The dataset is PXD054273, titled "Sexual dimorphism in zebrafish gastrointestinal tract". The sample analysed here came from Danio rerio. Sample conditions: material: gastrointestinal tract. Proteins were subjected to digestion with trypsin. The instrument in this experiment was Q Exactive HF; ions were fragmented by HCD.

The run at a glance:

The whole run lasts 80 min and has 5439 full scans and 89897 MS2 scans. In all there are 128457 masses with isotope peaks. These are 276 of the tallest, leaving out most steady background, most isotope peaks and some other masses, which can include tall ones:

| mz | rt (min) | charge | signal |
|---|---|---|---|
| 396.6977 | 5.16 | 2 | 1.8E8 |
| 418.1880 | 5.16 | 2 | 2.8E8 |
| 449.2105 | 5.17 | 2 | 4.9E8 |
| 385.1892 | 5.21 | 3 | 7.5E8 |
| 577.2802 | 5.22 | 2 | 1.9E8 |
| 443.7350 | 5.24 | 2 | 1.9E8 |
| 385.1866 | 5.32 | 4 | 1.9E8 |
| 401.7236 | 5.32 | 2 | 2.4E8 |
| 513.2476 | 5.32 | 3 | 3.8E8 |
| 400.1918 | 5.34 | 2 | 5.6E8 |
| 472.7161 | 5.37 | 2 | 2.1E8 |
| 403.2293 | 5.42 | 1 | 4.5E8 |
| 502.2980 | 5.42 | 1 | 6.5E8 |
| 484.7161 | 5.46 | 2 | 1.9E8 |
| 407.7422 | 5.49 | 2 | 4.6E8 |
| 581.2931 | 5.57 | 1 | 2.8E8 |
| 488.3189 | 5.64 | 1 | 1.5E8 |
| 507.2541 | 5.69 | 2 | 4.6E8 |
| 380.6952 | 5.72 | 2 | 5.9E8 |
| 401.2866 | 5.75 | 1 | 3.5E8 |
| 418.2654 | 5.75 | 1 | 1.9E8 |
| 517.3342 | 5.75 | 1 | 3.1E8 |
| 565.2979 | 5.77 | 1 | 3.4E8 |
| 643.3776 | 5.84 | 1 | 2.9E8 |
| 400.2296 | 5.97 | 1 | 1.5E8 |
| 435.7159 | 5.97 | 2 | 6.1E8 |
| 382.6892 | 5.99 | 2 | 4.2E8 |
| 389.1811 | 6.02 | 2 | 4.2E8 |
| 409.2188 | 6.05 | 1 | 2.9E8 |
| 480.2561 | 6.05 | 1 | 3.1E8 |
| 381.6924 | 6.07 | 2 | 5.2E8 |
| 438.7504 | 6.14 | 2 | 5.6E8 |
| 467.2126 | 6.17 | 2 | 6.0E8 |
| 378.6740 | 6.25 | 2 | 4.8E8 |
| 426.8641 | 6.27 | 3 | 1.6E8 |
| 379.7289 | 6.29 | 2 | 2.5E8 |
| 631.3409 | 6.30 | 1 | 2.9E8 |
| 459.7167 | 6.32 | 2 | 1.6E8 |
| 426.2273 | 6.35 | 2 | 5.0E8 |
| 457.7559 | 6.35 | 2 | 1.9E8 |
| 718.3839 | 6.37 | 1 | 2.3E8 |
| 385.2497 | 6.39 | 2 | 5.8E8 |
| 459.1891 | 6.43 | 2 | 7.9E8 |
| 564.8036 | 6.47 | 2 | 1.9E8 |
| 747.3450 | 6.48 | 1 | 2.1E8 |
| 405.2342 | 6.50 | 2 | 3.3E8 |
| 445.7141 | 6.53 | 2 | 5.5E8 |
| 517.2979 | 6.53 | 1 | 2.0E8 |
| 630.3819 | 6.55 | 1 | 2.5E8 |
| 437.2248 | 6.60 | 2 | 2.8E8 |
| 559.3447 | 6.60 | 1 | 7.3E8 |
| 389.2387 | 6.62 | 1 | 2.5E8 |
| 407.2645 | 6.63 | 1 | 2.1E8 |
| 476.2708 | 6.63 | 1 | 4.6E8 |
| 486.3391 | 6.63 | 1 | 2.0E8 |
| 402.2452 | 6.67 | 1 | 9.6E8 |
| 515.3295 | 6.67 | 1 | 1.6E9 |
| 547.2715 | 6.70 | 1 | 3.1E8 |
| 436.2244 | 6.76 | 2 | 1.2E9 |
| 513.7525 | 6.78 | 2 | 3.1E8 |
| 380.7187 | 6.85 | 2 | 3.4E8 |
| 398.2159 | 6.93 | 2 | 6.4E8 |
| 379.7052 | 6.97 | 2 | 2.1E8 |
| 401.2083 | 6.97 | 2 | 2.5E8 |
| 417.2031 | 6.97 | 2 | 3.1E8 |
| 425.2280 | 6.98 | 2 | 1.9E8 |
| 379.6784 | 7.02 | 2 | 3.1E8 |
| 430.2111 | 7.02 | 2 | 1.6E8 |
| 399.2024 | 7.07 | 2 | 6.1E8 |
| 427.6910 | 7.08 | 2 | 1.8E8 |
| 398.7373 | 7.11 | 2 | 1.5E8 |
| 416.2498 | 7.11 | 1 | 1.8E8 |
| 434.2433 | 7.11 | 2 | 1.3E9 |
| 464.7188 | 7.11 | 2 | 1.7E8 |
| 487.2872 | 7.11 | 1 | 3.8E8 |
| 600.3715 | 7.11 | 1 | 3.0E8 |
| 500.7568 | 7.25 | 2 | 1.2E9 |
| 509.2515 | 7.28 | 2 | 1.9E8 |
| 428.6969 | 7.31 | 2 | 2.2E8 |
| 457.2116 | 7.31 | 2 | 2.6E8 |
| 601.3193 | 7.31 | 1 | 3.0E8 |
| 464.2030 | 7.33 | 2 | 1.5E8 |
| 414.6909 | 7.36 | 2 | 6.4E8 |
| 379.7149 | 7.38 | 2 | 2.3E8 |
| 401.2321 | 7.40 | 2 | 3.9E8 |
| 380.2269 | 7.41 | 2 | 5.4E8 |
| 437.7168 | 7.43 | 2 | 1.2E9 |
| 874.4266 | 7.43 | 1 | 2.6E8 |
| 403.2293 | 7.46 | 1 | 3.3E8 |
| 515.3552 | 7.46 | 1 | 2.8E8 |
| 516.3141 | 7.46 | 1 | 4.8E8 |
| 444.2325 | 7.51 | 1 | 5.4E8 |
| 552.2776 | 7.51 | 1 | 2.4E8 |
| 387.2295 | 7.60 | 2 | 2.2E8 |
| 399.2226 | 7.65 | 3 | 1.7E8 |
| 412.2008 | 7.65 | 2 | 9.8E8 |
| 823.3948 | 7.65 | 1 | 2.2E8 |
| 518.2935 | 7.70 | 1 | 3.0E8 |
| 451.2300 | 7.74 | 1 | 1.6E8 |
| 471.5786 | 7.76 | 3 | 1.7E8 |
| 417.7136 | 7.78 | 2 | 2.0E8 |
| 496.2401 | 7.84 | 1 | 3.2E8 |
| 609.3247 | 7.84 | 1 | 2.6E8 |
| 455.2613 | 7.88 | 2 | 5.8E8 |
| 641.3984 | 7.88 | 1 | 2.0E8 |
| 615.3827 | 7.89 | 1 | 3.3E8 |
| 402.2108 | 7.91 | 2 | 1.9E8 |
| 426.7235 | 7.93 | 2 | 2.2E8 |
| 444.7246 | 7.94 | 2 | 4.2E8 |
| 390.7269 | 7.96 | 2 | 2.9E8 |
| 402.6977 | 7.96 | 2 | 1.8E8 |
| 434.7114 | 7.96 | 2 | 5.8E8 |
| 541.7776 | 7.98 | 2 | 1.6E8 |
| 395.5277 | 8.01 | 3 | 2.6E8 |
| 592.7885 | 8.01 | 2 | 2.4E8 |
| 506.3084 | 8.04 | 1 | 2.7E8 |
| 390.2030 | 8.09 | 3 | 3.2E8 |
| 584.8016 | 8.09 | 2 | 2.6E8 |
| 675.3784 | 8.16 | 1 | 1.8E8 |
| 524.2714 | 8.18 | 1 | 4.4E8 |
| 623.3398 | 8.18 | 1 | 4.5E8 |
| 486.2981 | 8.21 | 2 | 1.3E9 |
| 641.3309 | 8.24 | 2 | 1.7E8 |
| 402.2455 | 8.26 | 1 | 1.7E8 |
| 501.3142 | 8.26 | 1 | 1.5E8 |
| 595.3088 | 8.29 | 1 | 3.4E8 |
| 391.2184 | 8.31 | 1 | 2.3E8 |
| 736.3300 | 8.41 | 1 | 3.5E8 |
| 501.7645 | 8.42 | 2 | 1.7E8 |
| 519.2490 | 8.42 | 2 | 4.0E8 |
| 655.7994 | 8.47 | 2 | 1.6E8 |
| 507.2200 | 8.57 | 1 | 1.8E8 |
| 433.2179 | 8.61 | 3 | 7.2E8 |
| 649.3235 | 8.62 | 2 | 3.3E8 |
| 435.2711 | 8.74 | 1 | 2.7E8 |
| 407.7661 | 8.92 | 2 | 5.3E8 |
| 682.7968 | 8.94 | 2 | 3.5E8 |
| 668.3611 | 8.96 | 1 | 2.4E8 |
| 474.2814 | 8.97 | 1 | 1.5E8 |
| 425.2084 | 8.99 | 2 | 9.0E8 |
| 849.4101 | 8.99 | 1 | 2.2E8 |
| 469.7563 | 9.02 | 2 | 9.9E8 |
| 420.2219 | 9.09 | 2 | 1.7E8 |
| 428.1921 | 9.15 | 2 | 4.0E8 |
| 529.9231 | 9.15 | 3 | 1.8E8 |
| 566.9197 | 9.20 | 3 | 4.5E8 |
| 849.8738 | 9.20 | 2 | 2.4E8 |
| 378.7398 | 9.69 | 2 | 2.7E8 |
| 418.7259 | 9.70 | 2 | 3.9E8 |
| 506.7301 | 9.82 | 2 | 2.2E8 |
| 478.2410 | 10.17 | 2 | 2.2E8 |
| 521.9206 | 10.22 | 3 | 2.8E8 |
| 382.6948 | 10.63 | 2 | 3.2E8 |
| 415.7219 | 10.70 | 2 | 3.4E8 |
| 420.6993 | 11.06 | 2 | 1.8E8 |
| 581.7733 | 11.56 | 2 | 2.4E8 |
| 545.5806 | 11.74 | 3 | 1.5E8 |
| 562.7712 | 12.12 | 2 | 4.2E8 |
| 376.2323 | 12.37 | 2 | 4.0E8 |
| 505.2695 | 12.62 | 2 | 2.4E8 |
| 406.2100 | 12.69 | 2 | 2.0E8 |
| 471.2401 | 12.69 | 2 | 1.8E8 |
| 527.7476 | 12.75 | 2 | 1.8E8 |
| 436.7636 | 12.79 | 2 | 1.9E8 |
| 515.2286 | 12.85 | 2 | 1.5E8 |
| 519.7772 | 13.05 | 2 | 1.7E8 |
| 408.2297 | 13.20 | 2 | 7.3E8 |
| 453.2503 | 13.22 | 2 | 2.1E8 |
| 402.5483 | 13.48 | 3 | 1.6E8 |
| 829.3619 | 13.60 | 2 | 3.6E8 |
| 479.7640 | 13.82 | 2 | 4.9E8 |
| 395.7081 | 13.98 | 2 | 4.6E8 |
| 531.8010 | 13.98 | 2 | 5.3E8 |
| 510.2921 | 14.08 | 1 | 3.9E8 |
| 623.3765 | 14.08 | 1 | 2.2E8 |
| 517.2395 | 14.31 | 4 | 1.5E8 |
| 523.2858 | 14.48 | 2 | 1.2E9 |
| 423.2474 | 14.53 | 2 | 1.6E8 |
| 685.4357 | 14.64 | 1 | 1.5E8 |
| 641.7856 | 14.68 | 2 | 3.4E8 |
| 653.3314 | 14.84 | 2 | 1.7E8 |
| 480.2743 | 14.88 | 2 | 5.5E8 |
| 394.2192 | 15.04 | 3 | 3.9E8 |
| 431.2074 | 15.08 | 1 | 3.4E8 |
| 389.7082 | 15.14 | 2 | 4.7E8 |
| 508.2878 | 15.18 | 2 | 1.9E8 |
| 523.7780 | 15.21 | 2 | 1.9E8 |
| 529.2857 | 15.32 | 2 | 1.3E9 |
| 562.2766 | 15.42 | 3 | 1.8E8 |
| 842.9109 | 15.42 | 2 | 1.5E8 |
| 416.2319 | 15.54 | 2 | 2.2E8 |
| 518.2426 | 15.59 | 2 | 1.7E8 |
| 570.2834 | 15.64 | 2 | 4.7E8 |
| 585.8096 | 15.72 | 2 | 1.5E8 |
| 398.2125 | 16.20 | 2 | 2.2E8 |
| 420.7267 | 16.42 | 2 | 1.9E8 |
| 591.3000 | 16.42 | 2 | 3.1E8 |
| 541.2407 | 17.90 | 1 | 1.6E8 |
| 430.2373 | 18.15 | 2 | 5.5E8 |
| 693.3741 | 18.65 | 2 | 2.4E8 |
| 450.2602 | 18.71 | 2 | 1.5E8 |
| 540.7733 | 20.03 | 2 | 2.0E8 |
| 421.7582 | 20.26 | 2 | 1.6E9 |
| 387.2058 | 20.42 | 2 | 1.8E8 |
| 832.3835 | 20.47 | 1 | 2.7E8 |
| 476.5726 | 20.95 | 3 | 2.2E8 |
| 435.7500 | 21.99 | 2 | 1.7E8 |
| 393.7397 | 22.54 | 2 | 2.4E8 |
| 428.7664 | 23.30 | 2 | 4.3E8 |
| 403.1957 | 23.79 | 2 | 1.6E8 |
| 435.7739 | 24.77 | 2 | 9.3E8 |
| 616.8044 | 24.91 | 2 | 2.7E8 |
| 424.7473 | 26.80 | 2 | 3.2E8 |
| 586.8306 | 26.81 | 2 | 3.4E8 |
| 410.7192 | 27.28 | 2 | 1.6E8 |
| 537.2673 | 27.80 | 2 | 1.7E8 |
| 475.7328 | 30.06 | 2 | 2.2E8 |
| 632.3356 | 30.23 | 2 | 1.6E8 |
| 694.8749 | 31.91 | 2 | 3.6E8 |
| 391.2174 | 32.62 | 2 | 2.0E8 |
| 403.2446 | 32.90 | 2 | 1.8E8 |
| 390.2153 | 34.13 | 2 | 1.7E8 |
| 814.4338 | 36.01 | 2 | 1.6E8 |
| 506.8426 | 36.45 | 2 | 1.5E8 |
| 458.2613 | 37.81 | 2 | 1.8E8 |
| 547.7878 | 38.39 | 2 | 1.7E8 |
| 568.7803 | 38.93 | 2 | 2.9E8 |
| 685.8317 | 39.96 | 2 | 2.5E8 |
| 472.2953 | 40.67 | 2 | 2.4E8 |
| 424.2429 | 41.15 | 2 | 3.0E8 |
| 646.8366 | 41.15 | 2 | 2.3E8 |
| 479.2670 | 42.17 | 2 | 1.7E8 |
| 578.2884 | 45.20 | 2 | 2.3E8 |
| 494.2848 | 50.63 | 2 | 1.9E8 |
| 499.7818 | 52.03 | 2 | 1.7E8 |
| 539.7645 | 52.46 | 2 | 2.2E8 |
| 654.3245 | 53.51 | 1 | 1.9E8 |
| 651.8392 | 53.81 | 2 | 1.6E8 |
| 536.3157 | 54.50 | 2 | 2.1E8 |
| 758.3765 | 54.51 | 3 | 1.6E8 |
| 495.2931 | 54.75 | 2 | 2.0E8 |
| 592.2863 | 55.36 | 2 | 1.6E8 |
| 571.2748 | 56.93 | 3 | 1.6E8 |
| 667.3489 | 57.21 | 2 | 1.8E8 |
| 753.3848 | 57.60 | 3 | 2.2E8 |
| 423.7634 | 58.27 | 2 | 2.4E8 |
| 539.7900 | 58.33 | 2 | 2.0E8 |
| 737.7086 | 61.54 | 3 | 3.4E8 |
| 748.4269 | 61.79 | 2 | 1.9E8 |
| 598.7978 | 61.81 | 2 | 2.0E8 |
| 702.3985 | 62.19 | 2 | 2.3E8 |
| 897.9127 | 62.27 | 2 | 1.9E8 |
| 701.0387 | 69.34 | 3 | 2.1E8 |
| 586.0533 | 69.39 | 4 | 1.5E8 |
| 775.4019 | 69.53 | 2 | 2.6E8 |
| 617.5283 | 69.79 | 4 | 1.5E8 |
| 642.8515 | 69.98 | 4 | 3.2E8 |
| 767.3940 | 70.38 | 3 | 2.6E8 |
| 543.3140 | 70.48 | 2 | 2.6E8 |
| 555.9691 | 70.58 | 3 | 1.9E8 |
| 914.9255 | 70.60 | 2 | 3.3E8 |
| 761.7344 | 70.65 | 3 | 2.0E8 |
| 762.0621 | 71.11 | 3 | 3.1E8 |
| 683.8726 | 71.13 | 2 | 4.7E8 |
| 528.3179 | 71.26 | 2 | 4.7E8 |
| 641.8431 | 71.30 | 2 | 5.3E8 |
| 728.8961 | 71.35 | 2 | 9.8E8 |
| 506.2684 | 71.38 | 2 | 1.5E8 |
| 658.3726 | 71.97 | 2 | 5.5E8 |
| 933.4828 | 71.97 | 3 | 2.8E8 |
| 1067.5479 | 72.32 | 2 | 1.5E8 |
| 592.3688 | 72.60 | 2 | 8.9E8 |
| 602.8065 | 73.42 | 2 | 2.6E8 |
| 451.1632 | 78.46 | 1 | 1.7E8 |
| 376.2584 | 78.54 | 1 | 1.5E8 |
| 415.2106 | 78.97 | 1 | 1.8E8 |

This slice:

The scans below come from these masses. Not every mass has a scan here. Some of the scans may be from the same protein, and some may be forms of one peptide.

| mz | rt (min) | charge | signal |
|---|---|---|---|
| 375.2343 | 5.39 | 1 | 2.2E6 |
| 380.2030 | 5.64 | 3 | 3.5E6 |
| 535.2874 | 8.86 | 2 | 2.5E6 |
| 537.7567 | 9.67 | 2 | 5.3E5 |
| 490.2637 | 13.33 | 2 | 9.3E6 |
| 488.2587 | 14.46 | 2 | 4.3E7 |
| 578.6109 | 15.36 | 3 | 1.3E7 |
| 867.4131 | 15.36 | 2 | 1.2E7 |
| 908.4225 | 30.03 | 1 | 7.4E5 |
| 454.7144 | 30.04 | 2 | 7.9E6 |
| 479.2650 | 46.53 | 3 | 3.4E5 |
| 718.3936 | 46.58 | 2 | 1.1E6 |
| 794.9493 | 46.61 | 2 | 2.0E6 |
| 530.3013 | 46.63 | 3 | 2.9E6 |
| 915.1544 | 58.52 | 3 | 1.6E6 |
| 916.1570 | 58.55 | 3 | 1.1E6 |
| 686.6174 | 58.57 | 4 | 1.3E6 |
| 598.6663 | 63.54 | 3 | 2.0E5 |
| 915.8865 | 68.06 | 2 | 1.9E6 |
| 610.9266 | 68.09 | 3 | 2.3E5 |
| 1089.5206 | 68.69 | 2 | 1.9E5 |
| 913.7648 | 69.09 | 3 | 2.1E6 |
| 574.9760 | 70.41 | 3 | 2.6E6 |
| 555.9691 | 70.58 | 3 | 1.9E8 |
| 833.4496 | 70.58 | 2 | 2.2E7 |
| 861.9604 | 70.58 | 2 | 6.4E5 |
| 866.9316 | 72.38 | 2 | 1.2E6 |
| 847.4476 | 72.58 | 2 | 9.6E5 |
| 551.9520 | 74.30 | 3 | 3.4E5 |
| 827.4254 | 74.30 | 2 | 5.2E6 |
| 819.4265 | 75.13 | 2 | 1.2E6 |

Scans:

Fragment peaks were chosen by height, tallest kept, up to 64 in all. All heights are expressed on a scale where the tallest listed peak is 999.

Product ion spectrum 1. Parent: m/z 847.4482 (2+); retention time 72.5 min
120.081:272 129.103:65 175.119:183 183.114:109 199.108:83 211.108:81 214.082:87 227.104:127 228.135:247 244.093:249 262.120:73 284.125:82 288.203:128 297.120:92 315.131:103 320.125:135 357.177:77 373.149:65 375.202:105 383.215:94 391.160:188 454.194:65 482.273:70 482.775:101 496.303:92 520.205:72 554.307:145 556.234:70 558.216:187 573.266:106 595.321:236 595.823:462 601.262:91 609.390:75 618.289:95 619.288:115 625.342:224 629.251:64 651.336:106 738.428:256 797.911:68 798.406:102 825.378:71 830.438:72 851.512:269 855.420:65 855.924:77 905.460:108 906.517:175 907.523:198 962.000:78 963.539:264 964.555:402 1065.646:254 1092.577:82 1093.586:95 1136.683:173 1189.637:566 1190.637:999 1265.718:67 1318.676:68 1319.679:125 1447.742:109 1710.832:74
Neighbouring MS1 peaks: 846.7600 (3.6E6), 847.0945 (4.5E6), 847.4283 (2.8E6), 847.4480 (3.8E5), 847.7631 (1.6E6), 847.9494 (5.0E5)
Fragment matches: {"175.119": "y1 +R", "383.215": "y3 +AH", "496.303": "y4 +L", "609.390": "y5 +I", "738.428": "y6 +E", "851.512": "y7 +I", "1065.646": "y9 +TI", "1136.683": "y10 +A", "1265.718": "y11 +E", "214.082": "b3 +[Formyl]-GAG", "315.131": "b4 +T", "558.216": "b6 +NE", "629.251": "b7 +A", "297.120": "b4-H2O", "825.378": "b9-H2O", "601.262": "a7"}
Ranked matches:
  [Formyl]-GAGTNEATIIEILAHR (high)

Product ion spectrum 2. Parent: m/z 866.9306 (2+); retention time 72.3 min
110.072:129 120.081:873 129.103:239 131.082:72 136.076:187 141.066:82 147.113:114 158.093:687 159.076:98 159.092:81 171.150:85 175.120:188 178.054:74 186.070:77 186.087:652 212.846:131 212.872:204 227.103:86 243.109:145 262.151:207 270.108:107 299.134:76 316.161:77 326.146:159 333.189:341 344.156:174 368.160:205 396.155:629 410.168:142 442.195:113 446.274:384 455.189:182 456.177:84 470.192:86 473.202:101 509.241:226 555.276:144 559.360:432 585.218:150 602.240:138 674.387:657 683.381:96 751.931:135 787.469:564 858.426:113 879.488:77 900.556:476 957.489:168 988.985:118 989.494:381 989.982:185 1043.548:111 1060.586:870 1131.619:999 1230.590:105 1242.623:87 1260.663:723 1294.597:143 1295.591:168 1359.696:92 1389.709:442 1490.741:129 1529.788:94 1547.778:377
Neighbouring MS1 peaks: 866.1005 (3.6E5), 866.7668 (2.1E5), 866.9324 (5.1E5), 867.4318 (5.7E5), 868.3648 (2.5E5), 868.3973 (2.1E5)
Fragment matches: {"175.120": "y1 +R", "262.151": "y2 +S", "333.189": "y3 +A", "446.274": "y4 +L", "559.360": "y5 +I", "674.387": "y6 +D", "787.469": "y7 +I", "900.556": "y8 +L", "1060.586": "y9 +C[Carbamidomethyl]", "1131.619": "y10 +A", "1260.663": "y11 +E", "1389.709": "y12 +E", "1490.741": "y13 +T", "1547.778": "y14 +G", "186.087": "b2 +[Carbamidomethyl]-GA", "243.109": "b3 +G", "344.156": "b4 +T", "473.202": "b5 +E", "602.240": "b6 +E", "316.161": "y3-NH3", "1043.548": "y9-NH3", "1529.788": "y14-H2O", "326.146": "b4-H2O", "455.189": "b5-H2O", "158.093": "a2", "858.426": "parent-NH3(2+)", "131.082": "int(GT-CO)", "141.066": "int(GT-H2O)", "159.076": "int(GT)"}
Ranked matches:
  [Carbamidomethyl]-GAGTEEAC[Carbamidomethyl]LIDILASR (moderate)

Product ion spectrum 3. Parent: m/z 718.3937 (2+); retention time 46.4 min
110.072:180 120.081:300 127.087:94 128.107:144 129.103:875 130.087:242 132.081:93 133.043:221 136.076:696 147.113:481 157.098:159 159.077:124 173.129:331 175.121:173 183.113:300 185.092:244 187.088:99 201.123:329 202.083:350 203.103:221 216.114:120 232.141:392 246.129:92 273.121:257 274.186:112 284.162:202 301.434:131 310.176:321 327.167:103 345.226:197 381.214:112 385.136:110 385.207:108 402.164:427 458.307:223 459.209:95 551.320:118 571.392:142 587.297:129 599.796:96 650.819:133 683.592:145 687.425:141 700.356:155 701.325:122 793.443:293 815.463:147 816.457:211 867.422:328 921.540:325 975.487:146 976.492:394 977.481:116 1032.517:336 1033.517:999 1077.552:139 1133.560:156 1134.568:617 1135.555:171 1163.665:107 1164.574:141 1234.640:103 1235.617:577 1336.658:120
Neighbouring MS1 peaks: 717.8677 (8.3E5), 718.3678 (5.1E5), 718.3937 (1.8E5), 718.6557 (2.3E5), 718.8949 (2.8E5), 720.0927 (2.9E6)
Fragment matches: {"147.113": "y1 +K", "310.176": "y2 +Y", "381.214": "y3 +A", "551.320": "y5 +VA", "793.443": "y7 +EI", "921.540": "y8 +K", "1163.665": "y10 +EI", "202.083": "b2 +SN", "273.121": "b3 +A", "402.164": "b4 +E", "129.103": "y1-H2O", "130.087": "y1-NH3", "385.136": "b4-NH3", "136.076": "immonium Y"}
Ranked matches:
  SNAEIKEIVAAYK (very high)

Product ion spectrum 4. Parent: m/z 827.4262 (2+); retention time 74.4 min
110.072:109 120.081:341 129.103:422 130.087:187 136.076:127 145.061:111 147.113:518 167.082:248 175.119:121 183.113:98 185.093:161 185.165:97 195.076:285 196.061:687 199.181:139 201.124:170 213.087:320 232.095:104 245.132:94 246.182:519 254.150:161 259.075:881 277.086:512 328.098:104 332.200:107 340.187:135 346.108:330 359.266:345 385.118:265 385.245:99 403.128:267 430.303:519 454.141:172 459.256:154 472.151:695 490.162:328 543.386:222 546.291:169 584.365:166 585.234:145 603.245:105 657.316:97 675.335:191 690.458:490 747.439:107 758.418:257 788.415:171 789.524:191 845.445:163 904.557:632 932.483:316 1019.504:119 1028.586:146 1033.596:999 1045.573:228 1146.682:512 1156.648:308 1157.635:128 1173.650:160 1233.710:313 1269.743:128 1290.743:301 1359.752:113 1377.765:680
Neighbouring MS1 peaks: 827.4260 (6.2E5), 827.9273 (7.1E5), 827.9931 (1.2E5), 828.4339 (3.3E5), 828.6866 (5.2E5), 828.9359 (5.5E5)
Fragment matches: {"147.113": "y1 +K", "246.182": "y2 +V", "359.266": "y3 +I", "430.303": "y4 +A", "543.386": "y5 +L", "690.458": "y6 +F", "789.524": "y7 +V", "904.557": "y8 +D", "1033.596": "y9 +E", "1146.682": "y10 +L", "1233.710": "y11 +S", "1290.743": "y12 +G", "1377.765": "y13 +S", "277.086": "b2 +EM[Oxidation]", "129.103": "y1-H2O", "130.087": "y1-NH3", "1359.752": "y13-H2O", "213.087": "b2-CH4SO", "259.075": "b2-H2O", "346.108": "b3-H2O", "403.128": "b4-H2O", "490.162": "b5-H2O", "603.245": "b6-H2O", "145.061": "int(SG)", "183.113": "int(SL-H2O)", "201.124": "int(SL)", "232.095": "int(SGS)", "332.200": "int(FLA)", "120.081": "immonium F"}
Ranked matches:
  EM[Oxidation]SGSLEDVFLAIVK (very high)

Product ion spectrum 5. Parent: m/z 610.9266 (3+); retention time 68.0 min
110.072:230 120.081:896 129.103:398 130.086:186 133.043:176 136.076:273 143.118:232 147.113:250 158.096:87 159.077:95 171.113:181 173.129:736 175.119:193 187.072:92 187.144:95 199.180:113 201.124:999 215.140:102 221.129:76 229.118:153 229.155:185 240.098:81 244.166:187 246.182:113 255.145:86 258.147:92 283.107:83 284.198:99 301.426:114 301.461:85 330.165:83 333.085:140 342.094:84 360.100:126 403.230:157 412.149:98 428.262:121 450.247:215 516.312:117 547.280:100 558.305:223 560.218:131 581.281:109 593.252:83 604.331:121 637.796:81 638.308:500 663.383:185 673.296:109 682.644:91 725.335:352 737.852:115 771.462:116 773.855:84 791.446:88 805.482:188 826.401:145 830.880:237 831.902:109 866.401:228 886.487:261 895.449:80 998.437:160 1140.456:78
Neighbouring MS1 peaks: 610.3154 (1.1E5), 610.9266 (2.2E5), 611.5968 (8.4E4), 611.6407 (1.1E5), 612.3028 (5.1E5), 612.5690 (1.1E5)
Fragment matches: {"175.119": "y1 +R", "450.247": "y3 +FQ", "581.281": "y4 +M", "638.308": "y5 +G", "725.335": "y6 +S", "826.401": "y7 +T", "998.437": "y9 +GD", "201.124": "b2 +SL", "330.165": "b3 +E", "560.218": "b5 +DD", "673.296": "b6 +I", "1140.456": "y10-H2O", "173.129": "a2", "333.085": "int(C[Carbamidomethyl]GD)", "120.081": "immonium F", "133.043": "immonium C(cam)"}
Ranked matches:
  SLEDDIC[Carbamidomethyl]GDTSGMFQR (very high)

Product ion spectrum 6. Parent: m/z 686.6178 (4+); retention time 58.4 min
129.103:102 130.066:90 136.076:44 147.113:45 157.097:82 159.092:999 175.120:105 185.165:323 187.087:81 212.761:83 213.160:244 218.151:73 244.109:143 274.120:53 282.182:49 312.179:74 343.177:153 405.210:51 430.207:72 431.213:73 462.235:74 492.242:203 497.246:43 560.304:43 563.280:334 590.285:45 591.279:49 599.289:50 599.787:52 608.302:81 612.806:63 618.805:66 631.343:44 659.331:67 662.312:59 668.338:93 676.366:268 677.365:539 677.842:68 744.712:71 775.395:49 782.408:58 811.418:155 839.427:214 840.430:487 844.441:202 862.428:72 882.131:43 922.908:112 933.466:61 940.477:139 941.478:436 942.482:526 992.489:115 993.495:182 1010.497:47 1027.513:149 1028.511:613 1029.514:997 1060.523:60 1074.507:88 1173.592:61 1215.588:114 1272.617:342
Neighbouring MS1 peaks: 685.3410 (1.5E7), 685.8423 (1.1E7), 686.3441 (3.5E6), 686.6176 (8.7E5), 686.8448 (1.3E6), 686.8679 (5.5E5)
Fragment matches: {"147.113": "y1 +K", "218.151": "y2 +A", "560.304": "y5 +VQD", "631.343": "y6 +A", "1074.507": "y10", "1173.592": "y11 +V", "744.712": "y21(3+)", "782.408": "y22(3+) +L", "811.418": "y23(3+) +S", "844.441": "y24(3+) +V", "882.131": "y25(3+) +L", "213.160": "b2 +VL", "129.103": "y1-H2O", "941.478": "y9-H2O", "185.165": "a2"}
Ranked matches:
  VLVSLLTAGRDESTKVDEAQAVQDAK (high)
Apparently also in the isolation window: VGWSTYLASTER (2+, m/z 685.34): b2 157.097, y1 175.120, b3 343.177, y3 405.210, b4 430.207, y4 492.242, y5 563.280, y6 676.366, y7 839.427, y8 940.477, y9 1027.513

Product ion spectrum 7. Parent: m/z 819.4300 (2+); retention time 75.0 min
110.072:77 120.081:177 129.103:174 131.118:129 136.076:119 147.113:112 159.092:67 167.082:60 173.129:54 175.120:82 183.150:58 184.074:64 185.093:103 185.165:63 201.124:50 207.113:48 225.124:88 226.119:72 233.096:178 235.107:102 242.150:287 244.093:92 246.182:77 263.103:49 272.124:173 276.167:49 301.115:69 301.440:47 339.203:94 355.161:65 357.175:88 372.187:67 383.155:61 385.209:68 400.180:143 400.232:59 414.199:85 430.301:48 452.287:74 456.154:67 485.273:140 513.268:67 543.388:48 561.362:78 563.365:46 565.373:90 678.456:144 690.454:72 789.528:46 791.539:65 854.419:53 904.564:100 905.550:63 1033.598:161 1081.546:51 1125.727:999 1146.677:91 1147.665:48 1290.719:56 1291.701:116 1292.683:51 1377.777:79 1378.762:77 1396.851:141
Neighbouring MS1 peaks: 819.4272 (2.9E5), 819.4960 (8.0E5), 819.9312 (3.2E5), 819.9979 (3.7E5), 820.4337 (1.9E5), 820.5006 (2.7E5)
Against scan 4, the neutral mass is about 15.99 Da lighter. The peaks in common include that scan's y5, y6, y7, y8, y9, y10, y12 and y13.
Fragment matches: {"147.113": "y1 +K", "246.182": "y2 +V", "430.301": "y4 +AI", "543.388": "y5 +L", "690.454": "y6 +F", "789.528": "y7 +V", "904.564": "y8 +D", "1033.598": "y9 +E", "1146.677": "y10 +L", "1290.719": "y12 +GS", "1377.777": "y13 +S", "129.103": "y1-H2O", "233.096": "a2", "120.081": "immonium F"}
Ranked matches:
  EMSGSLEDVFLAIVK (very high)
Apparently also in the isolation window: IQDGVPQLLLLLTSK (2+, m/z 819.50): b2 242.150, b3 357.175, b4 414.199, b5 513.268, y5 561.362, y10 1125.727, y13 1396.851

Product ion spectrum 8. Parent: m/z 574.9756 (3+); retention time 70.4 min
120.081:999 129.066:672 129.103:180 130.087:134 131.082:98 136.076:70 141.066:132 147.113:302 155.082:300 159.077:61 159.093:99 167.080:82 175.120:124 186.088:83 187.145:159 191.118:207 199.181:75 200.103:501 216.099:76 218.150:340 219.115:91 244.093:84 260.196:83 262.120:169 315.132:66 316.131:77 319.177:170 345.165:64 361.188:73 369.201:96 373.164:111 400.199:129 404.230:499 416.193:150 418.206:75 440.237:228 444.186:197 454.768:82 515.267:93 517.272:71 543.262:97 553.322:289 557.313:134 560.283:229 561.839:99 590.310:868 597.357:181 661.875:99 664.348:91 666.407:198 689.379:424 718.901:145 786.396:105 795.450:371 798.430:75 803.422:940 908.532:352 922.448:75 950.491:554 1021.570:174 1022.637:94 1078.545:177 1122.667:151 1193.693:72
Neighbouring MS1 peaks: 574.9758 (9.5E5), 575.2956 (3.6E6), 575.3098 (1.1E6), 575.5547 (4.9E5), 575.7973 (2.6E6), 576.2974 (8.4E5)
Fragment matches: {"175.120": "y1 +R", "369.201": "y2 +H[Carbamidomethyl]", "440.237": "y3 +A", "553.322": "y4 +L", "666.407": "y5 +I", "795.450": "y6 +E", "908.532": "y7 +I", "454.768": "y7(2+)", "1122.667": "y9 +TI", "561.839": "y9(2+)", "1193.693": "y10 +A", "597.357": "y10(2+)", "661.875": "y11(2+) +E", "718.901": "y12(2+) +N", "129.066": "b2 +GA", "186.088": "b3 +G", "315.132": "int(NEA)"}
Ranked matches:
  GAGTNEATIIEILAH[Carbamidomethyl]R (high)

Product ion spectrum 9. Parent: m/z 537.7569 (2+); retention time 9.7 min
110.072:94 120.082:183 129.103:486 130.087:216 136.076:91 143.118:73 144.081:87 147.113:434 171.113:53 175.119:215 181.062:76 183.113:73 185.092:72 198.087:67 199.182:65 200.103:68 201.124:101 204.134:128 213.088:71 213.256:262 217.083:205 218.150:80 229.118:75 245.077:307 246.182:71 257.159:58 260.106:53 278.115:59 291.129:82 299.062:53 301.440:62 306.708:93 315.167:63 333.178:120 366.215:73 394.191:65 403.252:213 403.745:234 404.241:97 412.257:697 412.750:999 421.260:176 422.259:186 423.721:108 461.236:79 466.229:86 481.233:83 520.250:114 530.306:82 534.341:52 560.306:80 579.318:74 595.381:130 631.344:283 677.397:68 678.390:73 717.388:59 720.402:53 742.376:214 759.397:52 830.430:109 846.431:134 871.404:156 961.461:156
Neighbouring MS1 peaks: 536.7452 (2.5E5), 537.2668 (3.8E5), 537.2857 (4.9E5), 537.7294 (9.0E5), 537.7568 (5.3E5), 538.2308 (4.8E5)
Against scan 6, this peptide measures about 1668.94 Da lighter. Recurring here: that scan's y1, y2, y5 and y6.
Fragment matches: {"147.113": "y1 +K", "218.150": "y2 +A", "333.178": "y3 +D", "461.236": "y4 +Q", "560.306": "y5 +V", "631.344": "y6 +A", "759.397": "y7 +Q", "830.430": "y8 +A", "245.077": "b2 +DE", "129.103": "y1-H2O", "130.087": "y1-NH3", "201.124": "y2-NH3", "315.167": "y3-H2O", "742.376": "y7-NH3", "217.083": "a2"}
Ranked matches:
  DEAQAVQDAK (very high)

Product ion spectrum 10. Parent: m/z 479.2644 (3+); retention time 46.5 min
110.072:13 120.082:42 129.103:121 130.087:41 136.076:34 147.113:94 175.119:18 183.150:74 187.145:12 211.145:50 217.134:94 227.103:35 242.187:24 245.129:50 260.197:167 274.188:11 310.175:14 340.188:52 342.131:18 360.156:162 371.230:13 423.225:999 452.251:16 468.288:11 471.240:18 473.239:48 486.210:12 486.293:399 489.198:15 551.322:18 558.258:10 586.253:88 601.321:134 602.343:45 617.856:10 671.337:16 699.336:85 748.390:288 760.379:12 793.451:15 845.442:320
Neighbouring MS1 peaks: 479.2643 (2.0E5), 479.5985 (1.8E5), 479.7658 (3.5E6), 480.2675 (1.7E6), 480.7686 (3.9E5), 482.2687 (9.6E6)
The same neutral mass as scan 3, in a different charge state and at about the same time. The peaks in common include that scan's y1, y2, y5 and y7.
Fragment matches: {"147.113": "y1 +K", "310.175": "y2 +Y", "452.251": "y4 +AA", "551.322": "y5 +V", "793.451": "y7 +EI", "617.856": "y11(2+)", "129.103": "y1-H2O", "130.087": "y1-NH3", "245.129": "a3", "136.076": "immonium Y"}
Ranked matches:
  SNAEIKEIVAAYK (high)
Apparently also in the isolation window: IPFDPELK (2+, m/z 479.77): b2 211.145, y2 260.197, b4 473.239, y4 486.293, y5 601.321, b6 699.336, y6 748.390, y7 845.442

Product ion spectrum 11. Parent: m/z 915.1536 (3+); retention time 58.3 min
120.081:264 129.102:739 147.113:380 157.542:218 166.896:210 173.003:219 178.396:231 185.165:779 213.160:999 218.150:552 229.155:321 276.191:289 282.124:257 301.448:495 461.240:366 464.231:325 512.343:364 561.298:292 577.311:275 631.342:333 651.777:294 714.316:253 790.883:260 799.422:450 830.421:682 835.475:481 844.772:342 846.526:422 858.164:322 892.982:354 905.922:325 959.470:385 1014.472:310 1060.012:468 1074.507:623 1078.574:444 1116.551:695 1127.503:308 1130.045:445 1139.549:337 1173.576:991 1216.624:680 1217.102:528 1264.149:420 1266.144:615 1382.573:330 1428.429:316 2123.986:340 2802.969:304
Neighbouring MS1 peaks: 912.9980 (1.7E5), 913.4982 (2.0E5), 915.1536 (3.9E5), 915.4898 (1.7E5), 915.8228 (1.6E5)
Same neutral mass as scan 6, in a different charge state and at about the same time. Recurring here: that scan's b2, y1, y2, y6, y10 and y11.
Fragment matches: {"147.113": "y1 +K", "218.150": "y2 +A", "461.240": "y4 +QD", "631.342": "y6 +AV", "830.421": "y8 +AQ", "959.470": "y9 +E", "1074.507": "y10 +D", "1173.576": "y11 +V", "1060.012": "y20(2+)", "1116.551": "y21(2+) +L", "1216.624": "y23(2+) +SL", "1266.144": "y24(2+) +V", "213.160": "b2 +VL", "512.343": "b5 +VSL", "835.475": "b16(2+)", "892.982": "b17(2+) +D", "129.102": "y1-H2O", "185.165": "a2"}
Ranked matches:
  VLVSLLTAGRDESTKVDEAQAVQDAK (high)

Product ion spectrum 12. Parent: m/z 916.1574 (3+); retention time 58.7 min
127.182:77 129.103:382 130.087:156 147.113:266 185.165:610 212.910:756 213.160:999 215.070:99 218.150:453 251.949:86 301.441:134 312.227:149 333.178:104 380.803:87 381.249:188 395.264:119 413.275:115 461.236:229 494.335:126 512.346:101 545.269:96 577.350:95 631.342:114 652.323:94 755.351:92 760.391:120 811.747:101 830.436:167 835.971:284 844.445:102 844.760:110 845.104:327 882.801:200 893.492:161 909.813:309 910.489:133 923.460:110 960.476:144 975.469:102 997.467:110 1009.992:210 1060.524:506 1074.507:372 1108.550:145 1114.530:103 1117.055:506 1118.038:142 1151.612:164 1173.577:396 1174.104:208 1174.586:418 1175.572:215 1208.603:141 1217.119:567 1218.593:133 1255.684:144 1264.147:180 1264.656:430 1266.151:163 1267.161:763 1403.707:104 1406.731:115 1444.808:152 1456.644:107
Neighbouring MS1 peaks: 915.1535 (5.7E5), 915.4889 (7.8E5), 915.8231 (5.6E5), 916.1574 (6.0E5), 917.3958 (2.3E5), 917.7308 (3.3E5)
Fragment matches: {"147.113": "y1 +K", "218.150": "y2 +A", "333.178": "y3 +D", "461.236": "y4 +Q", "631.342": "y6 +AV", "760.391": "y7 +Q[Deamidated]", "960.476": "y9 +EA", "1403.707": "y13", "1009.992": "y19(2+)", "1060.524": "y20(2+) +T", "1117.055": "y21(2+) +L", "1173.577": "y22(2+) +L", "1217.119": "y23(2+) +S", "811.747": "y23(3+)", "213.160": "b2 +VL", "312.227": "b3 +V", "512.346": "b5 +SL", "1264.147": "b24(2+)", "129.103": "y1-H2O", "130.087": "y1-NH3", "1108.550": "y21-NH3(2+)", "1208.603": "y23-NH3(2+)", "381.249": "b4-H2O", "494.335": "b5-H2O", "185.165": "a2", "909.813": "parent-NH3(3+)", "413.275": "int(LVSL)", "1264.656": "b24(2+) isotope"}
Ranked matches:
  VLVSLLTAGRDESTKVDEAQ[Deamidated]AVQDAK isolated at M+2 (moderate)
  VLVSLLTAGRDESTKVDEAQAVQDAK isolated at M+3 (very low)

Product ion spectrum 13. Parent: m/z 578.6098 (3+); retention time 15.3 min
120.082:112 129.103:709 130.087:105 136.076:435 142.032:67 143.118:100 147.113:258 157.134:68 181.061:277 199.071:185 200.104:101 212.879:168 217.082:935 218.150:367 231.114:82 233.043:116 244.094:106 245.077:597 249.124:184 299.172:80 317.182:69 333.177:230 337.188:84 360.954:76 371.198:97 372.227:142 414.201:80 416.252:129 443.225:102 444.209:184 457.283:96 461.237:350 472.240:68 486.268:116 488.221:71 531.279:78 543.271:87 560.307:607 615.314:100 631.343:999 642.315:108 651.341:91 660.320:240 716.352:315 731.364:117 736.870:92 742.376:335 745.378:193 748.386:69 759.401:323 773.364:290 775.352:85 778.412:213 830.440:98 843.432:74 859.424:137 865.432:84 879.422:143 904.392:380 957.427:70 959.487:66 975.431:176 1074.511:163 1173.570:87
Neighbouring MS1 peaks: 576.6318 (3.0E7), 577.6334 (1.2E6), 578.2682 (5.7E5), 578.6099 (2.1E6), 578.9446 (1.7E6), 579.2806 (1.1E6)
Against scan 9, this peptide measures about 659.31 Da heavier. The peaks in common include that scan's y1, y2, y3, y4, y5, y6, y7 and y8.
Fragment matches: {"147.113": "y1 +K", "218.150": "y2 +A", "333.177": "y3 +D", "461.237": "y4 +Q", "560.307": "y5 +V", "631.343": "y6 +A", "759.401": "y7 +Q", "830.440": "y8 +A", "959.487": "y9 +E", "1074.511": "y10 +D", "1173.570": "y11 +V", "651.341": "y12(2+) +K", "745.378": "y14(2+) +ST", "245.077": "b2 +DE", "660.320": "b6", "775.352": "b7 +D", "904.392": "b8 +E", "975.431": "b9 +A", "488.221": "b9(2+)", "129.103": "y1-H2O", "130.087": "y1-NH3", "443.225": "y4-H2O", "444.209": "y4-NH3", "742.376": "y7-NH3", "371.198": "y7-H2O(2+)", "736.870": "y14-NH3(2+)", "642.315": "b6-H2O", "957.427": "b9-H2O", "217.082": "a2", "200.104": "int(AQ)", "244.094": "int(QD)", "299.172": "int(QAV)", "317.182": "int(STK)", "414.201": "int(AVQD)", "416.252": "int(STKV)", "472.240": "int(KVDE)"}
Ranked matches:
  DESTKVDEAQAVQDAK (very high)
Apparently also in the isolation window: EFYTENPQK (2+, m/z 578.27): y3 372.227, y4 486.268, y5 615.314, y7 879.422

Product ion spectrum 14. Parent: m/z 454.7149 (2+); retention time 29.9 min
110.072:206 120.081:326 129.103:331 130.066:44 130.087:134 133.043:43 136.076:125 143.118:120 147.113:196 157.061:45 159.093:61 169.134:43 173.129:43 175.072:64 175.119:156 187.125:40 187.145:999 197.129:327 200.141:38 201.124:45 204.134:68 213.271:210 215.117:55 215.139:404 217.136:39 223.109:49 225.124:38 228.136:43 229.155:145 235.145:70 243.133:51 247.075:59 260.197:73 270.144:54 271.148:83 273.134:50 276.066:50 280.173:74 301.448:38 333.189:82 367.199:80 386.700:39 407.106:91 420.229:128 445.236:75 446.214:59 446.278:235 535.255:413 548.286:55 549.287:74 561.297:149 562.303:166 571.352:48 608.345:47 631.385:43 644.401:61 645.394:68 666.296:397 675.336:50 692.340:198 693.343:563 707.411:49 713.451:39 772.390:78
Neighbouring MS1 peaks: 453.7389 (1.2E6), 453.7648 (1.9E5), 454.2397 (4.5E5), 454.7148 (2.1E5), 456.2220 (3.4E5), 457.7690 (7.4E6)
Fragment matches: {"147.113": "y1 +K", "260.197": "y2 +L", "420.229": "y3 +C[Carbamidomethyl]", "535.255": "y4 +D", "666.296": "y5 +M", "243.133": "b2 +EL", "129.103": "y1-H2O", "130.087": "y1-NH3", "225.124": "b2-H2O", "215.139": "a2", "407.106": "int(MDC[Carbamidomethyl])", "133.043": "immonium C(cam)"}
Ranked matches:
  ELMDC[Carbamidomethyl]LK (very high)

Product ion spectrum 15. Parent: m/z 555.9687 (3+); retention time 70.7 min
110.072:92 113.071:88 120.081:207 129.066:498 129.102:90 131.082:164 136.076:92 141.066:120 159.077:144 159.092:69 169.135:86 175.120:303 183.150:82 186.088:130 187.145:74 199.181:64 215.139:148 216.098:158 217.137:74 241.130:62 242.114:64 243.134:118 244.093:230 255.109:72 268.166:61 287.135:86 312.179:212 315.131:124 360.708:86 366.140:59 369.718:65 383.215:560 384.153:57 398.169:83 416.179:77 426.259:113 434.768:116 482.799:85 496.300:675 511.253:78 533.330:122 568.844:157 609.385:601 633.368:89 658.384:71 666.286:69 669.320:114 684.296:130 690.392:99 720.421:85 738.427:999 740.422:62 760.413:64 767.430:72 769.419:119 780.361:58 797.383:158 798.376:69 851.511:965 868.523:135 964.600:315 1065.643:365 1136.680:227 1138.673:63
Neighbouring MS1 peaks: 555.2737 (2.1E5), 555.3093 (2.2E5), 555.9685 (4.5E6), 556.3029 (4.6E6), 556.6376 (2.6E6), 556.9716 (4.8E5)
Compared with scan 8, the neutral mass is about 57.02 Da lighter. The peaks in common include that scan's b2, b3 and y1. Shifted by that mass: that scan's y2 to 312.179, y3 to 383.215, y4 to 496.300, y5 to 609.385, y6 to 738.427.
Fragment matches: {"175.120": "y1 +R", "312.179": "y2 +H", "383.215": "y3 +A", "496.300": "y4 +L", "609.385": "y5 +I", "738.427": "y6 +E", "369.718": "y6(2+)", "851.511": "y7 +I", "426.259": "y7(2+)", "964.600": "y8 +I", "482.799": "y8(2+)", "1065.643": "y9 +T", "533.330": "y9(2+)", "1136.680": "y10 +A", "568.844": "y10(2+)", "633.368": "y11(2+) +E", "690.392": "y12(2+) +N", "769.419": "y14(2+) +GT", "129.066": "b2 +GA", "186.088": "b3 +G", "287.135": "b4 +T", "720.421": "y6-H2O", "360.708": "y6-H2O(2+)", "760.413": "y14-H2O(2+)", "384.153": "b5-NH3", "684.296": "b8-H2O", "797.383": "b9-H2O", "131.082": "int(GT-CO)", "141.066": "int(GT-H2O)", "159.077": "int(GT)", "187.145": "int(TI-CO)", "215.139": "int(TI)", "216.098": "int(TN)", "243.134": "int(IE)", "244.093": "int(NE)", "315.131": "int(NEA)", "416.179": "int(TNEA)", "110.072": "immonium H"}
Ranked matches:
  GAGTNEATIIEILAHR (very high)

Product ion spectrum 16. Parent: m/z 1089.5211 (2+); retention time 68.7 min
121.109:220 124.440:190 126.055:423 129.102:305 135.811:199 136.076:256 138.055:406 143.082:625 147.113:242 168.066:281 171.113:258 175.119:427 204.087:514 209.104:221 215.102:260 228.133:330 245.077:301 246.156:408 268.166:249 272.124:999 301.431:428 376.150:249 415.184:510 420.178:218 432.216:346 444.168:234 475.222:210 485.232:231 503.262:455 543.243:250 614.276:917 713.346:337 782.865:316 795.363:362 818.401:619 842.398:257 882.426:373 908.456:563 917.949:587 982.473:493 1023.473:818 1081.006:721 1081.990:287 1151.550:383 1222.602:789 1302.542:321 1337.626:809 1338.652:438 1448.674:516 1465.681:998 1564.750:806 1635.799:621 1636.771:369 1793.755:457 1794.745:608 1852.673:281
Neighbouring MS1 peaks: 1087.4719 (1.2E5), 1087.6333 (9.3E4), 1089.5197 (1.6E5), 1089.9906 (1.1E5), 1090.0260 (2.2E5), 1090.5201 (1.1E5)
Fragment matches: {"175.119": "y1 +R", "246.156": "y2 +A", "432.216": "y4 +GE", "503.262": "y5 +A", "795.363": "y7 +YE", "908.456": "y8 +I", "1023.473": "y9 +D", "1151.550": "y10 +K", "1222.602": "y11 +A", "1337.626": "y12 +D", "1465.681": "y13 +Q", "1564.750": "y14 +V", "1635.799": "y15 +A", "818.401": "y15(2+)", "882.426": "y16(2+) +Q", "917.949": "y17(2+) +A", "982.473": "y18(2+) +E", "215.102": "b2 +VD", "415.184": "b4 +EA", "543.243": "b5 +Q", "614.276": "b6 +A", "713.346": "b7 +V", "1448.674": "y13-NH3", "1081.006": "parent-NH3(2+)", "171.113": "int(AV)", "228.133": "int(VQ)", "245.077": "int(DE)", "136.076": "immonium Y"}
Ranked matches:
  VDEAQAVQDAKDIYEAGEAR (very high)

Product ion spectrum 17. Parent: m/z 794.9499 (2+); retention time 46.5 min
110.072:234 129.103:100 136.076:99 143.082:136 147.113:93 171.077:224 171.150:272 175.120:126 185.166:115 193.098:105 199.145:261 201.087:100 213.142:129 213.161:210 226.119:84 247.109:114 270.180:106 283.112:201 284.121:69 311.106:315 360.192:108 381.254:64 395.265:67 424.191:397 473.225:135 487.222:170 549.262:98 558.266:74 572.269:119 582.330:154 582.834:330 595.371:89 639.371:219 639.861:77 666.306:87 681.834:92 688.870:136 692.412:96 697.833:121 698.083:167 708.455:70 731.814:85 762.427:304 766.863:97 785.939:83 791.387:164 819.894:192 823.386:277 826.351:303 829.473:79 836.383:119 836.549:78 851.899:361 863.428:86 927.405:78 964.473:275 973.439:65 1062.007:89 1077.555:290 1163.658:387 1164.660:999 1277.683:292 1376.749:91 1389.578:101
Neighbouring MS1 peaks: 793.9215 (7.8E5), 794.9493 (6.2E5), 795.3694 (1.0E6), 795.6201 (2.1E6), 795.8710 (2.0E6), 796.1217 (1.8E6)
Relative to scan 11, this peptide measures about 1154.55 Da lighter. Recurring here: that scan's b2 and y1. Moved by the same mass, divided by the ion's charge: scan 11's y24(2+) to 688.870 (y13(2+) here).
Fragment matches: {"147.113": "y1 +K", "863.428": "y8", "964.473": "y9 +T", "1077.555": "y10 +L", "1277.683": "y12 +SL", "1376.749": "y13 +V", "688.870": "y13(2+)", "213.161": "b2 +VL", "129.103": "y1-H2O", "381.254": "b4-H2O", "708.455": "b7-H2O", "185.166": "a2", "785.939": "parent-H2O(2+)"}
Ranked matches:
  VLVSLLTAGRDESTK (high)
Apparently also in the isolation window: M[Oxidation]YLPDDKLGLHLR (2+, m/z 793.92): y1 175.120, b2 311.106, b3 424.191, y5 595.371, y7 836.549, y10 1163.658

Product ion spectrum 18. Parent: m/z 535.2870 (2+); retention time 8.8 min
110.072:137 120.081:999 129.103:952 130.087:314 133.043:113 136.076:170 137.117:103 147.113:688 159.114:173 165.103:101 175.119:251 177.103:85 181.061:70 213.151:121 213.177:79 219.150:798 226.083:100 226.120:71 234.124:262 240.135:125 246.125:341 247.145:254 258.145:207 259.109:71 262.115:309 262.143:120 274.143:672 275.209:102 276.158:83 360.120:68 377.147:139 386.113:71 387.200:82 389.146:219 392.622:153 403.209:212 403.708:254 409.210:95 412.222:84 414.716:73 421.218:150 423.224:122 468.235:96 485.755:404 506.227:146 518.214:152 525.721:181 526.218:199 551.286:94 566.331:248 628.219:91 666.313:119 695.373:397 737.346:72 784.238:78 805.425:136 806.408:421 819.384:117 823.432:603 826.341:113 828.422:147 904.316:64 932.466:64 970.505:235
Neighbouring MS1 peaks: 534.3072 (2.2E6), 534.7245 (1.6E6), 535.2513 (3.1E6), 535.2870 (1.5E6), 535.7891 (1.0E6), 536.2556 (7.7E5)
Fragment matches: {"147.113": "y1 +K", "275.209": "y2 +K", "566.331": "y4 +YQ", "695.373": "y5 +E", "823.432": "y6 +Q", "412.222": "y6(2+)", "970.505": "y7 +F", "485.755": "y7(2+)", "247.145": "b2 +VF", "129.103": "y1-H2O", "130.087": "y1-NH3", "805.425": "y6-H2O", "806.408": "y6-NH3", "403.708": "y6-NH3(2+)", "219.150": "a2", "120.081": "immonium F", "136.076": "immonium Y"}
Ranked matches:
  VFQEYQKK (very high)
Apparently also in the isolation window: QNC[Carbamidomethyl]DQFEK (2+, m/z 534.72): y2 276.158, y3 423.224, y4 551.286, y5 666.313, y6 826.341

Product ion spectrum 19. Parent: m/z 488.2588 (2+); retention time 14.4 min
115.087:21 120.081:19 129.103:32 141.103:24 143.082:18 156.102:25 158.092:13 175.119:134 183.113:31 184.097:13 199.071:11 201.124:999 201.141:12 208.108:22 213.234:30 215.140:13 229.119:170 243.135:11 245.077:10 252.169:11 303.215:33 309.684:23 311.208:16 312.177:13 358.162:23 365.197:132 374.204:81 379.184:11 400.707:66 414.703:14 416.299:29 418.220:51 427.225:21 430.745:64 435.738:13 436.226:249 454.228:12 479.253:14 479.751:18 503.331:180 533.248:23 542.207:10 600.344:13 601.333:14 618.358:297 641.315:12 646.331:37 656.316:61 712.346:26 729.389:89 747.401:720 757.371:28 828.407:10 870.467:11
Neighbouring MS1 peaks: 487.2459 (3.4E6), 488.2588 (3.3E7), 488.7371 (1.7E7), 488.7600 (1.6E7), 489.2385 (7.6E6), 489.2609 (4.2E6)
Fragment matches: {"175.119": "y1 +R", "303.215": "y2 +K", "416.299": "y3 +I", "503.331": "y4 +S", "252.169": "y4(2+)", "618.358": "y5 +D", "309.684": "y5(2+)", "747.401": "y6 +E", "374.204": "y6(2+)", "430.745": "y7(2+) +I", "229.119": "b2 +DI", "358.162": "b3 +E", "158.092": "y1-NH3", "600.344": "y5-H2O", "601.333": "y5-NH3", "729.389": "y6-H2O", "365.197": "y6-H2O(2+)", "542.207": "b5-H2O", "201.124": "a2", "479.253": "parent-H2O(2+)", "479.751": "parent-NH3(2+)", "215.140": "int(IE-CO)", "243.135": "int(IE)", "245.077": "int(ED)"}
Ranked matches:
  DIEDSIKR (very high)

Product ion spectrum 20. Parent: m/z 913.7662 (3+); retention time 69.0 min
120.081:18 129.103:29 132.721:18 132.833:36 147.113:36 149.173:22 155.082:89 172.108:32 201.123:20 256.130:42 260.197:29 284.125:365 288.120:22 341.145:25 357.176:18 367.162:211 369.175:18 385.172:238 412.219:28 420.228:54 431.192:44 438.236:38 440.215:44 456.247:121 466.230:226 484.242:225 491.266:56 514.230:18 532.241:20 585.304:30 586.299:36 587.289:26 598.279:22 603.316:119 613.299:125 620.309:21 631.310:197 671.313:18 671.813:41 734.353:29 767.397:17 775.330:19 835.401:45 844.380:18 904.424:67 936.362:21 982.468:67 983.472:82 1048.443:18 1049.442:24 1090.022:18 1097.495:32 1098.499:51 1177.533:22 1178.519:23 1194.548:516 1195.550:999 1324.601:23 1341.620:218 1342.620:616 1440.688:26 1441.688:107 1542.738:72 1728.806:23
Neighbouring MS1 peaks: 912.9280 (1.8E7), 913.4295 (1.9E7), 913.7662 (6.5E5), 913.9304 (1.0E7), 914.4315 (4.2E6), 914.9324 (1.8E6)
Fragment matches: {"982.468": "y18(2+)"}
Ranked matches:
  DESTKVDEAQAVQDAKDIYEAGEAR isolated at M+1 (low)

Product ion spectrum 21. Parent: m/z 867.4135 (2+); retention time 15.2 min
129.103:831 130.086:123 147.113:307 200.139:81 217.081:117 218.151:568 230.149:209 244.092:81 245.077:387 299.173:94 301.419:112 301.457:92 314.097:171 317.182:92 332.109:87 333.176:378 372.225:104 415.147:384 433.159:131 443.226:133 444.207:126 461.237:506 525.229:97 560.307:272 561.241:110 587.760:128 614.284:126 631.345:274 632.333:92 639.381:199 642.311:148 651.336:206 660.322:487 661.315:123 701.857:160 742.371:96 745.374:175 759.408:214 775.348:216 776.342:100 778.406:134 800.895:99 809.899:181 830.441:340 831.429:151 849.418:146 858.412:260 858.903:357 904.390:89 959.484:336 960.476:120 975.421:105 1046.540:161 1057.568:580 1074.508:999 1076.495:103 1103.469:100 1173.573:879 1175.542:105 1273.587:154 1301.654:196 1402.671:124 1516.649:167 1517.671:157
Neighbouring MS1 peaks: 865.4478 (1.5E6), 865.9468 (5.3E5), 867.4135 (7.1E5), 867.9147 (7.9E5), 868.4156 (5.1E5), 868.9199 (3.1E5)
Same neutral mass as scan 13, at another charge and at about the same time. The peaks in common include scan 13's y6, y7, y8, y9, y10, y11, y12(2+) and y14(2+).
Fragment matches: {"147.113": "y1 +K", "218.151": "y2 +A", "333.176": "y3 +D", "461.237": "y4 +Q", "560.307": "y5 +V", "631.345": "y6 +A", "759.408": "y7 +Q", "830.441": "y8 +A", "959.484": "y9 +E", "1074.508": "y10 +D", "1173.573": "y11 +V", "1301.654": "y12 +K", "651.336": "y12(2+)", "701.857": "y13(2+) +T", "745.374": "y14(2+) +S", "809.899": "y15(2+) +E", "245.077": "b2 +DE", "332.109": "b3 +S", "433.159": "b4 +T", "561.241": "b5 +K", "660.322": "b6 +V", "775.348": "b7 +D", "904.390": "b8 +E", "975.421": "b9 +A", "1103.469": "b10 +Q", "587.760": "b11(2+) +A", "1273.587": "b12 +V", "1516.649": "b14 +QD", "129.103": "y1-H2O", "130.086": "y1-NH3", "200.139": "y2-H2O", "443.226": "y4-H2O", "444.207": "y4-NH3", "742.371": "y7-NH3", "800.895": "y15-H2O(2+)", "314.097": "b3-H2O", "415.147": "b4-H2O", "642.311": "b6-H2O", "217.081": "a2", "858.412": "parent-H2O(2+)", "858.903": "parent-NH3(2+)", "230.149": "int(TK)", "244.092": "int(QD)", "299.173": "int(QAV)", "317.182": "int(STK)"}
Ranked matches:
  DESTKVDEAQAVQDAK (very high)

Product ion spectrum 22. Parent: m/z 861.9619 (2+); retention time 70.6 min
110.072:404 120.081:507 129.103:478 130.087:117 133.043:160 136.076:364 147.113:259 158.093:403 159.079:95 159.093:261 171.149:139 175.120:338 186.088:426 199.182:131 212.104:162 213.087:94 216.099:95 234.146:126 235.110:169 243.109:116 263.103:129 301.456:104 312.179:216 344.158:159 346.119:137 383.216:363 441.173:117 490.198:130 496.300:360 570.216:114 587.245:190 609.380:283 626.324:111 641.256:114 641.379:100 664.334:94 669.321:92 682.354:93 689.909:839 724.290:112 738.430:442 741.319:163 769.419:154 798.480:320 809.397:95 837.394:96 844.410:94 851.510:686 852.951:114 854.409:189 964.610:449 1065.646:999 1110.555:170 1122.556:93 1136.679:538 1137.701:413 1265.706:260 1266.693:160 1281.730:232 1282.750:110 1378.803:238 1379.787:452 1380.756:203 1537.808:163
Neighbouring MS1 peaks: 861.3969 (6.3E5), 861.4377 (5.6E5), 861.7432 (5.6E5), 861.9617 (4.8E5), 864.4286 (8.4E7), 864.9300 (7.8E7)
Fragment matches: {"175.120": "y1 +R", "312.179": "y2 +H", "383.216": "y3 +A", "496.300": "y4 +L", "609.380": "y5 +I", "738.430": "y6 +E", "851.510": "y7 +I", "964.610": "y8 +I", "1065.646": "y9 +T", "1136.679": "y10 +A", "1379.787": "y12 +NE", "769.419": "y14(2+) +GT", "186.088": "b2 +[Carbamidomethyl]-GA", "243.109": "b3 +G", "344.158": "b4 +T", "587.245": "b6 +NE", "441.173": "b5-NH3", "570.216": "b6-NH3", "641.256": "b7-NH3", "741.319": "b8-H2O", "854.409": "b9-H2O", "158.093": "a2", "852.951": "parent-H2O(2+)", "159.079": "int(GT)", "216.099": "int(TN)", "110.072": "immonium H"}
Ranked matches:
  [Carbamidomethyl]-GAGTNEATIIEILAHR (low)

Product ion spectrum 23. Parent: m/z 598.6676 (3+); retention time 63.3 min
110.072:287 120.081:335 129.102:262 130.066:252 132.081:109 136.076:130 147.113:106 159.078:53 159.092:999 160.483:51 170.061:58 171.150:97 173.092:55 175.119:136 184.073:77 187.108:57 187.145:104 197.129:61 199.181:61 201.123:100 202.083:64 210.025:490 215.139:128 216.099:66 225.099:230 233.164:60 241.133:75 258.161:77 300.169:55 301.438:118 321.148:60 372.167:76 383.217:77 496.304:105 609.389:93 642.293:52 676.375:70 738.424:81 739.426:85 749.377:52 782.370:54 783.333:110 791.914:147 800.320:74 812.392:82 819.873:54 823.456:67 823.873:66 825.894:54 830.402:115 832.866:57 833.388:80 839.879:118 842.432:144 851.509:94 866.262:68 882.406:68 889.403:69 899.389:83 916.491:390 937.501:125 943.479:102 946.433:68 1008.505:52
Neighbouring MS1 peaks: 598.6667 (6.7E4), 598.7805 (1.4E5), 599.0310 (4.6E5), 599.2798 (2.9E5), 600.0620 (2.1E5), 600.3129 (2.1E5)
Relative to scan 15, the neutral mass is about 128.10 Da heavier. Shared peaks include that scan's y1, y3, y4, y5, y6 and y7.
Fragment matches: {"175.119": "y1 +R", "383.217": "y3 +AH", "496.304": "y4 +L", "609.389": "y5 +I", "738.424": "y6 +E", "851.509": "y7 +I", "830.402": "b9", "943.479": "b10 +I", "321.148": "b7-NH3(2+)", "812.392": "b9-H2O", "110.072": "immonium H"}
Ranked matches:
  KGAGTNEATIIEILAHR (high)

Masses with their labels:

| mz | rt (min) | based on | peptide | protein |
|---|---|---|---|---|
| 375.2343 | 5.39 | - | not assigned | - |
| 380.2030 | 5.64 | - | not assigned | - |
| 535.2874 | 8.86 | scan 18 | VFQEYQKK | anxa4 |
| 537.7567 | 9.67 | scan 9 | DEAQAVQDAK | anxa4 |
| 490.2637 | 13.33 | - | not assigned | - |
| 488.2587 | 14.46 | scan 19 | DIEDSIKR | anxa4 |
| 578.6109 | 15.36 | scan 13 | DESTKVDEAQAVQDAK | anxa4 |
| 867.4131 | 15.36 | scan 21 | DESTKVDEAQAVQDAK | anxa4 |
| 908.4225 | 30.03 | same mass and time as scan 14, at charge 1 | ELMDC[Carbamidomethyl]LK | anxa4 |
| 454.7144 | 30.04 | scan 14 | ELMDC[Carbamidomethyl]LK | anxa4 |
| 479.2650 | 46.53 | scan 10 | SNAEIKEIVAAYK | anxa4 |
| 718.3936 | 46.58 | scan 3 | SNAEIKEIVAAYK | anxa4 |
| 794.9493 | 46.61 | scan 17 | VLVSLLTAGRDESTK | anxa4 |
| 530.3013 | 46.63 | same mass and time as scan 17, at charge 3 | VLVSLLTAGRDESTK | anxa4 |
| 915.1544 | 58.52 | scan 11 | VLVSLLTAGRDESTKVDEAQAVQDAK | anxa4 |
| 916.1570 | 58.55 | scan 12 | VLVSLLTAGRDESTKVDEAQ[Deamidated]AVQDAK isolated at M+2 (uncertain) | anxa4 |
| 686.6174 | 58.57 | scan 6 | VLVSLLTAGRDESTKVDEAQAVQDAK | anxa4 |
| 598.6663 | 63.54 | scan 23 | KGAGTNEATIIEILAHR | anxa4 |
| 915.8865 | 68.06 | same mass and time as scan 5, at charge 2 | SLEDDIC[Carbamidomethyl]GDTSGMFQR | anxa4 |
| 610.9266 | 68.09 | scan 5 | SLEDDIC[Carbamidomethyl]GDTSGMFQR | anxa4 |
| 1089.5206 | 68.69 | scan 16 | VDEAQAVQDAKDIYEAGEAR | anxa4 |
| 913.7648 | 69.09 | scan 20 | DESTKVDEAQAVQDAKDIYEAGEAR isolated at M+1 (uncertain) | anxa4, if the peptide is right |
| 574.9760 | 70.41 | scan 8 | GAGTNEATIIEILAH[Carbamidomethyl]R | anxa4 |
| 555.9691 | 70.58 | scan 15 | GAGTNEATIIEILAHR | anxa4 |
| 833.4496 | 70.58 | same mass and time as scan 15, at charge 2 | GAGTNEATIIEILAHR | anxa4 |
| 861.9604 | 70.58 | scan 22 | [Carbamidomethyl]-GAGTNEATIIEILAHR (only a guess) | anxa4, if the peptide is right |
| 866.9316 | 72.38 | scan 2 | [Carbamidomethyl]-GAGTEEAC[Carbamidomethyl]LIDILASR (uncertain) | anxa4, if the peptide is right |
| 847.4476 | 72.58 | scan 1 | [Formyl]-GAGTNEATIIEILAHR | anxa4 |
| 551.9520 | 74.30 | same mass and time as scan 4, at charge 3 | EM[Oxidation]SGSLEDVFLAIVK | anxa4 |
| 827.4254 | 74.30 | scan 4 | EM[Oxidation]SGSLEDVFLAIVK | anxa4 |
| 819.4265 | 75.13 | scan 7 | EMSGSLEDVFLAIVK | anxa4 |

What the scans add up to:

- Scans 1, 3, 4, 5, 6, 7, 8, 9, 10, 11, 12, 13, 14, 15, 16, 17, 18, 19, 21 and 23: 13 peptides of Annexin A4 isoform X1 (anxa4, A0AC58GJ28). These scans cover residues 30-46, 65-71, 119-131, 137-187, 210-217 and 221-243 of its 321 residues. Scans 2, 20 and 22 may belong here too.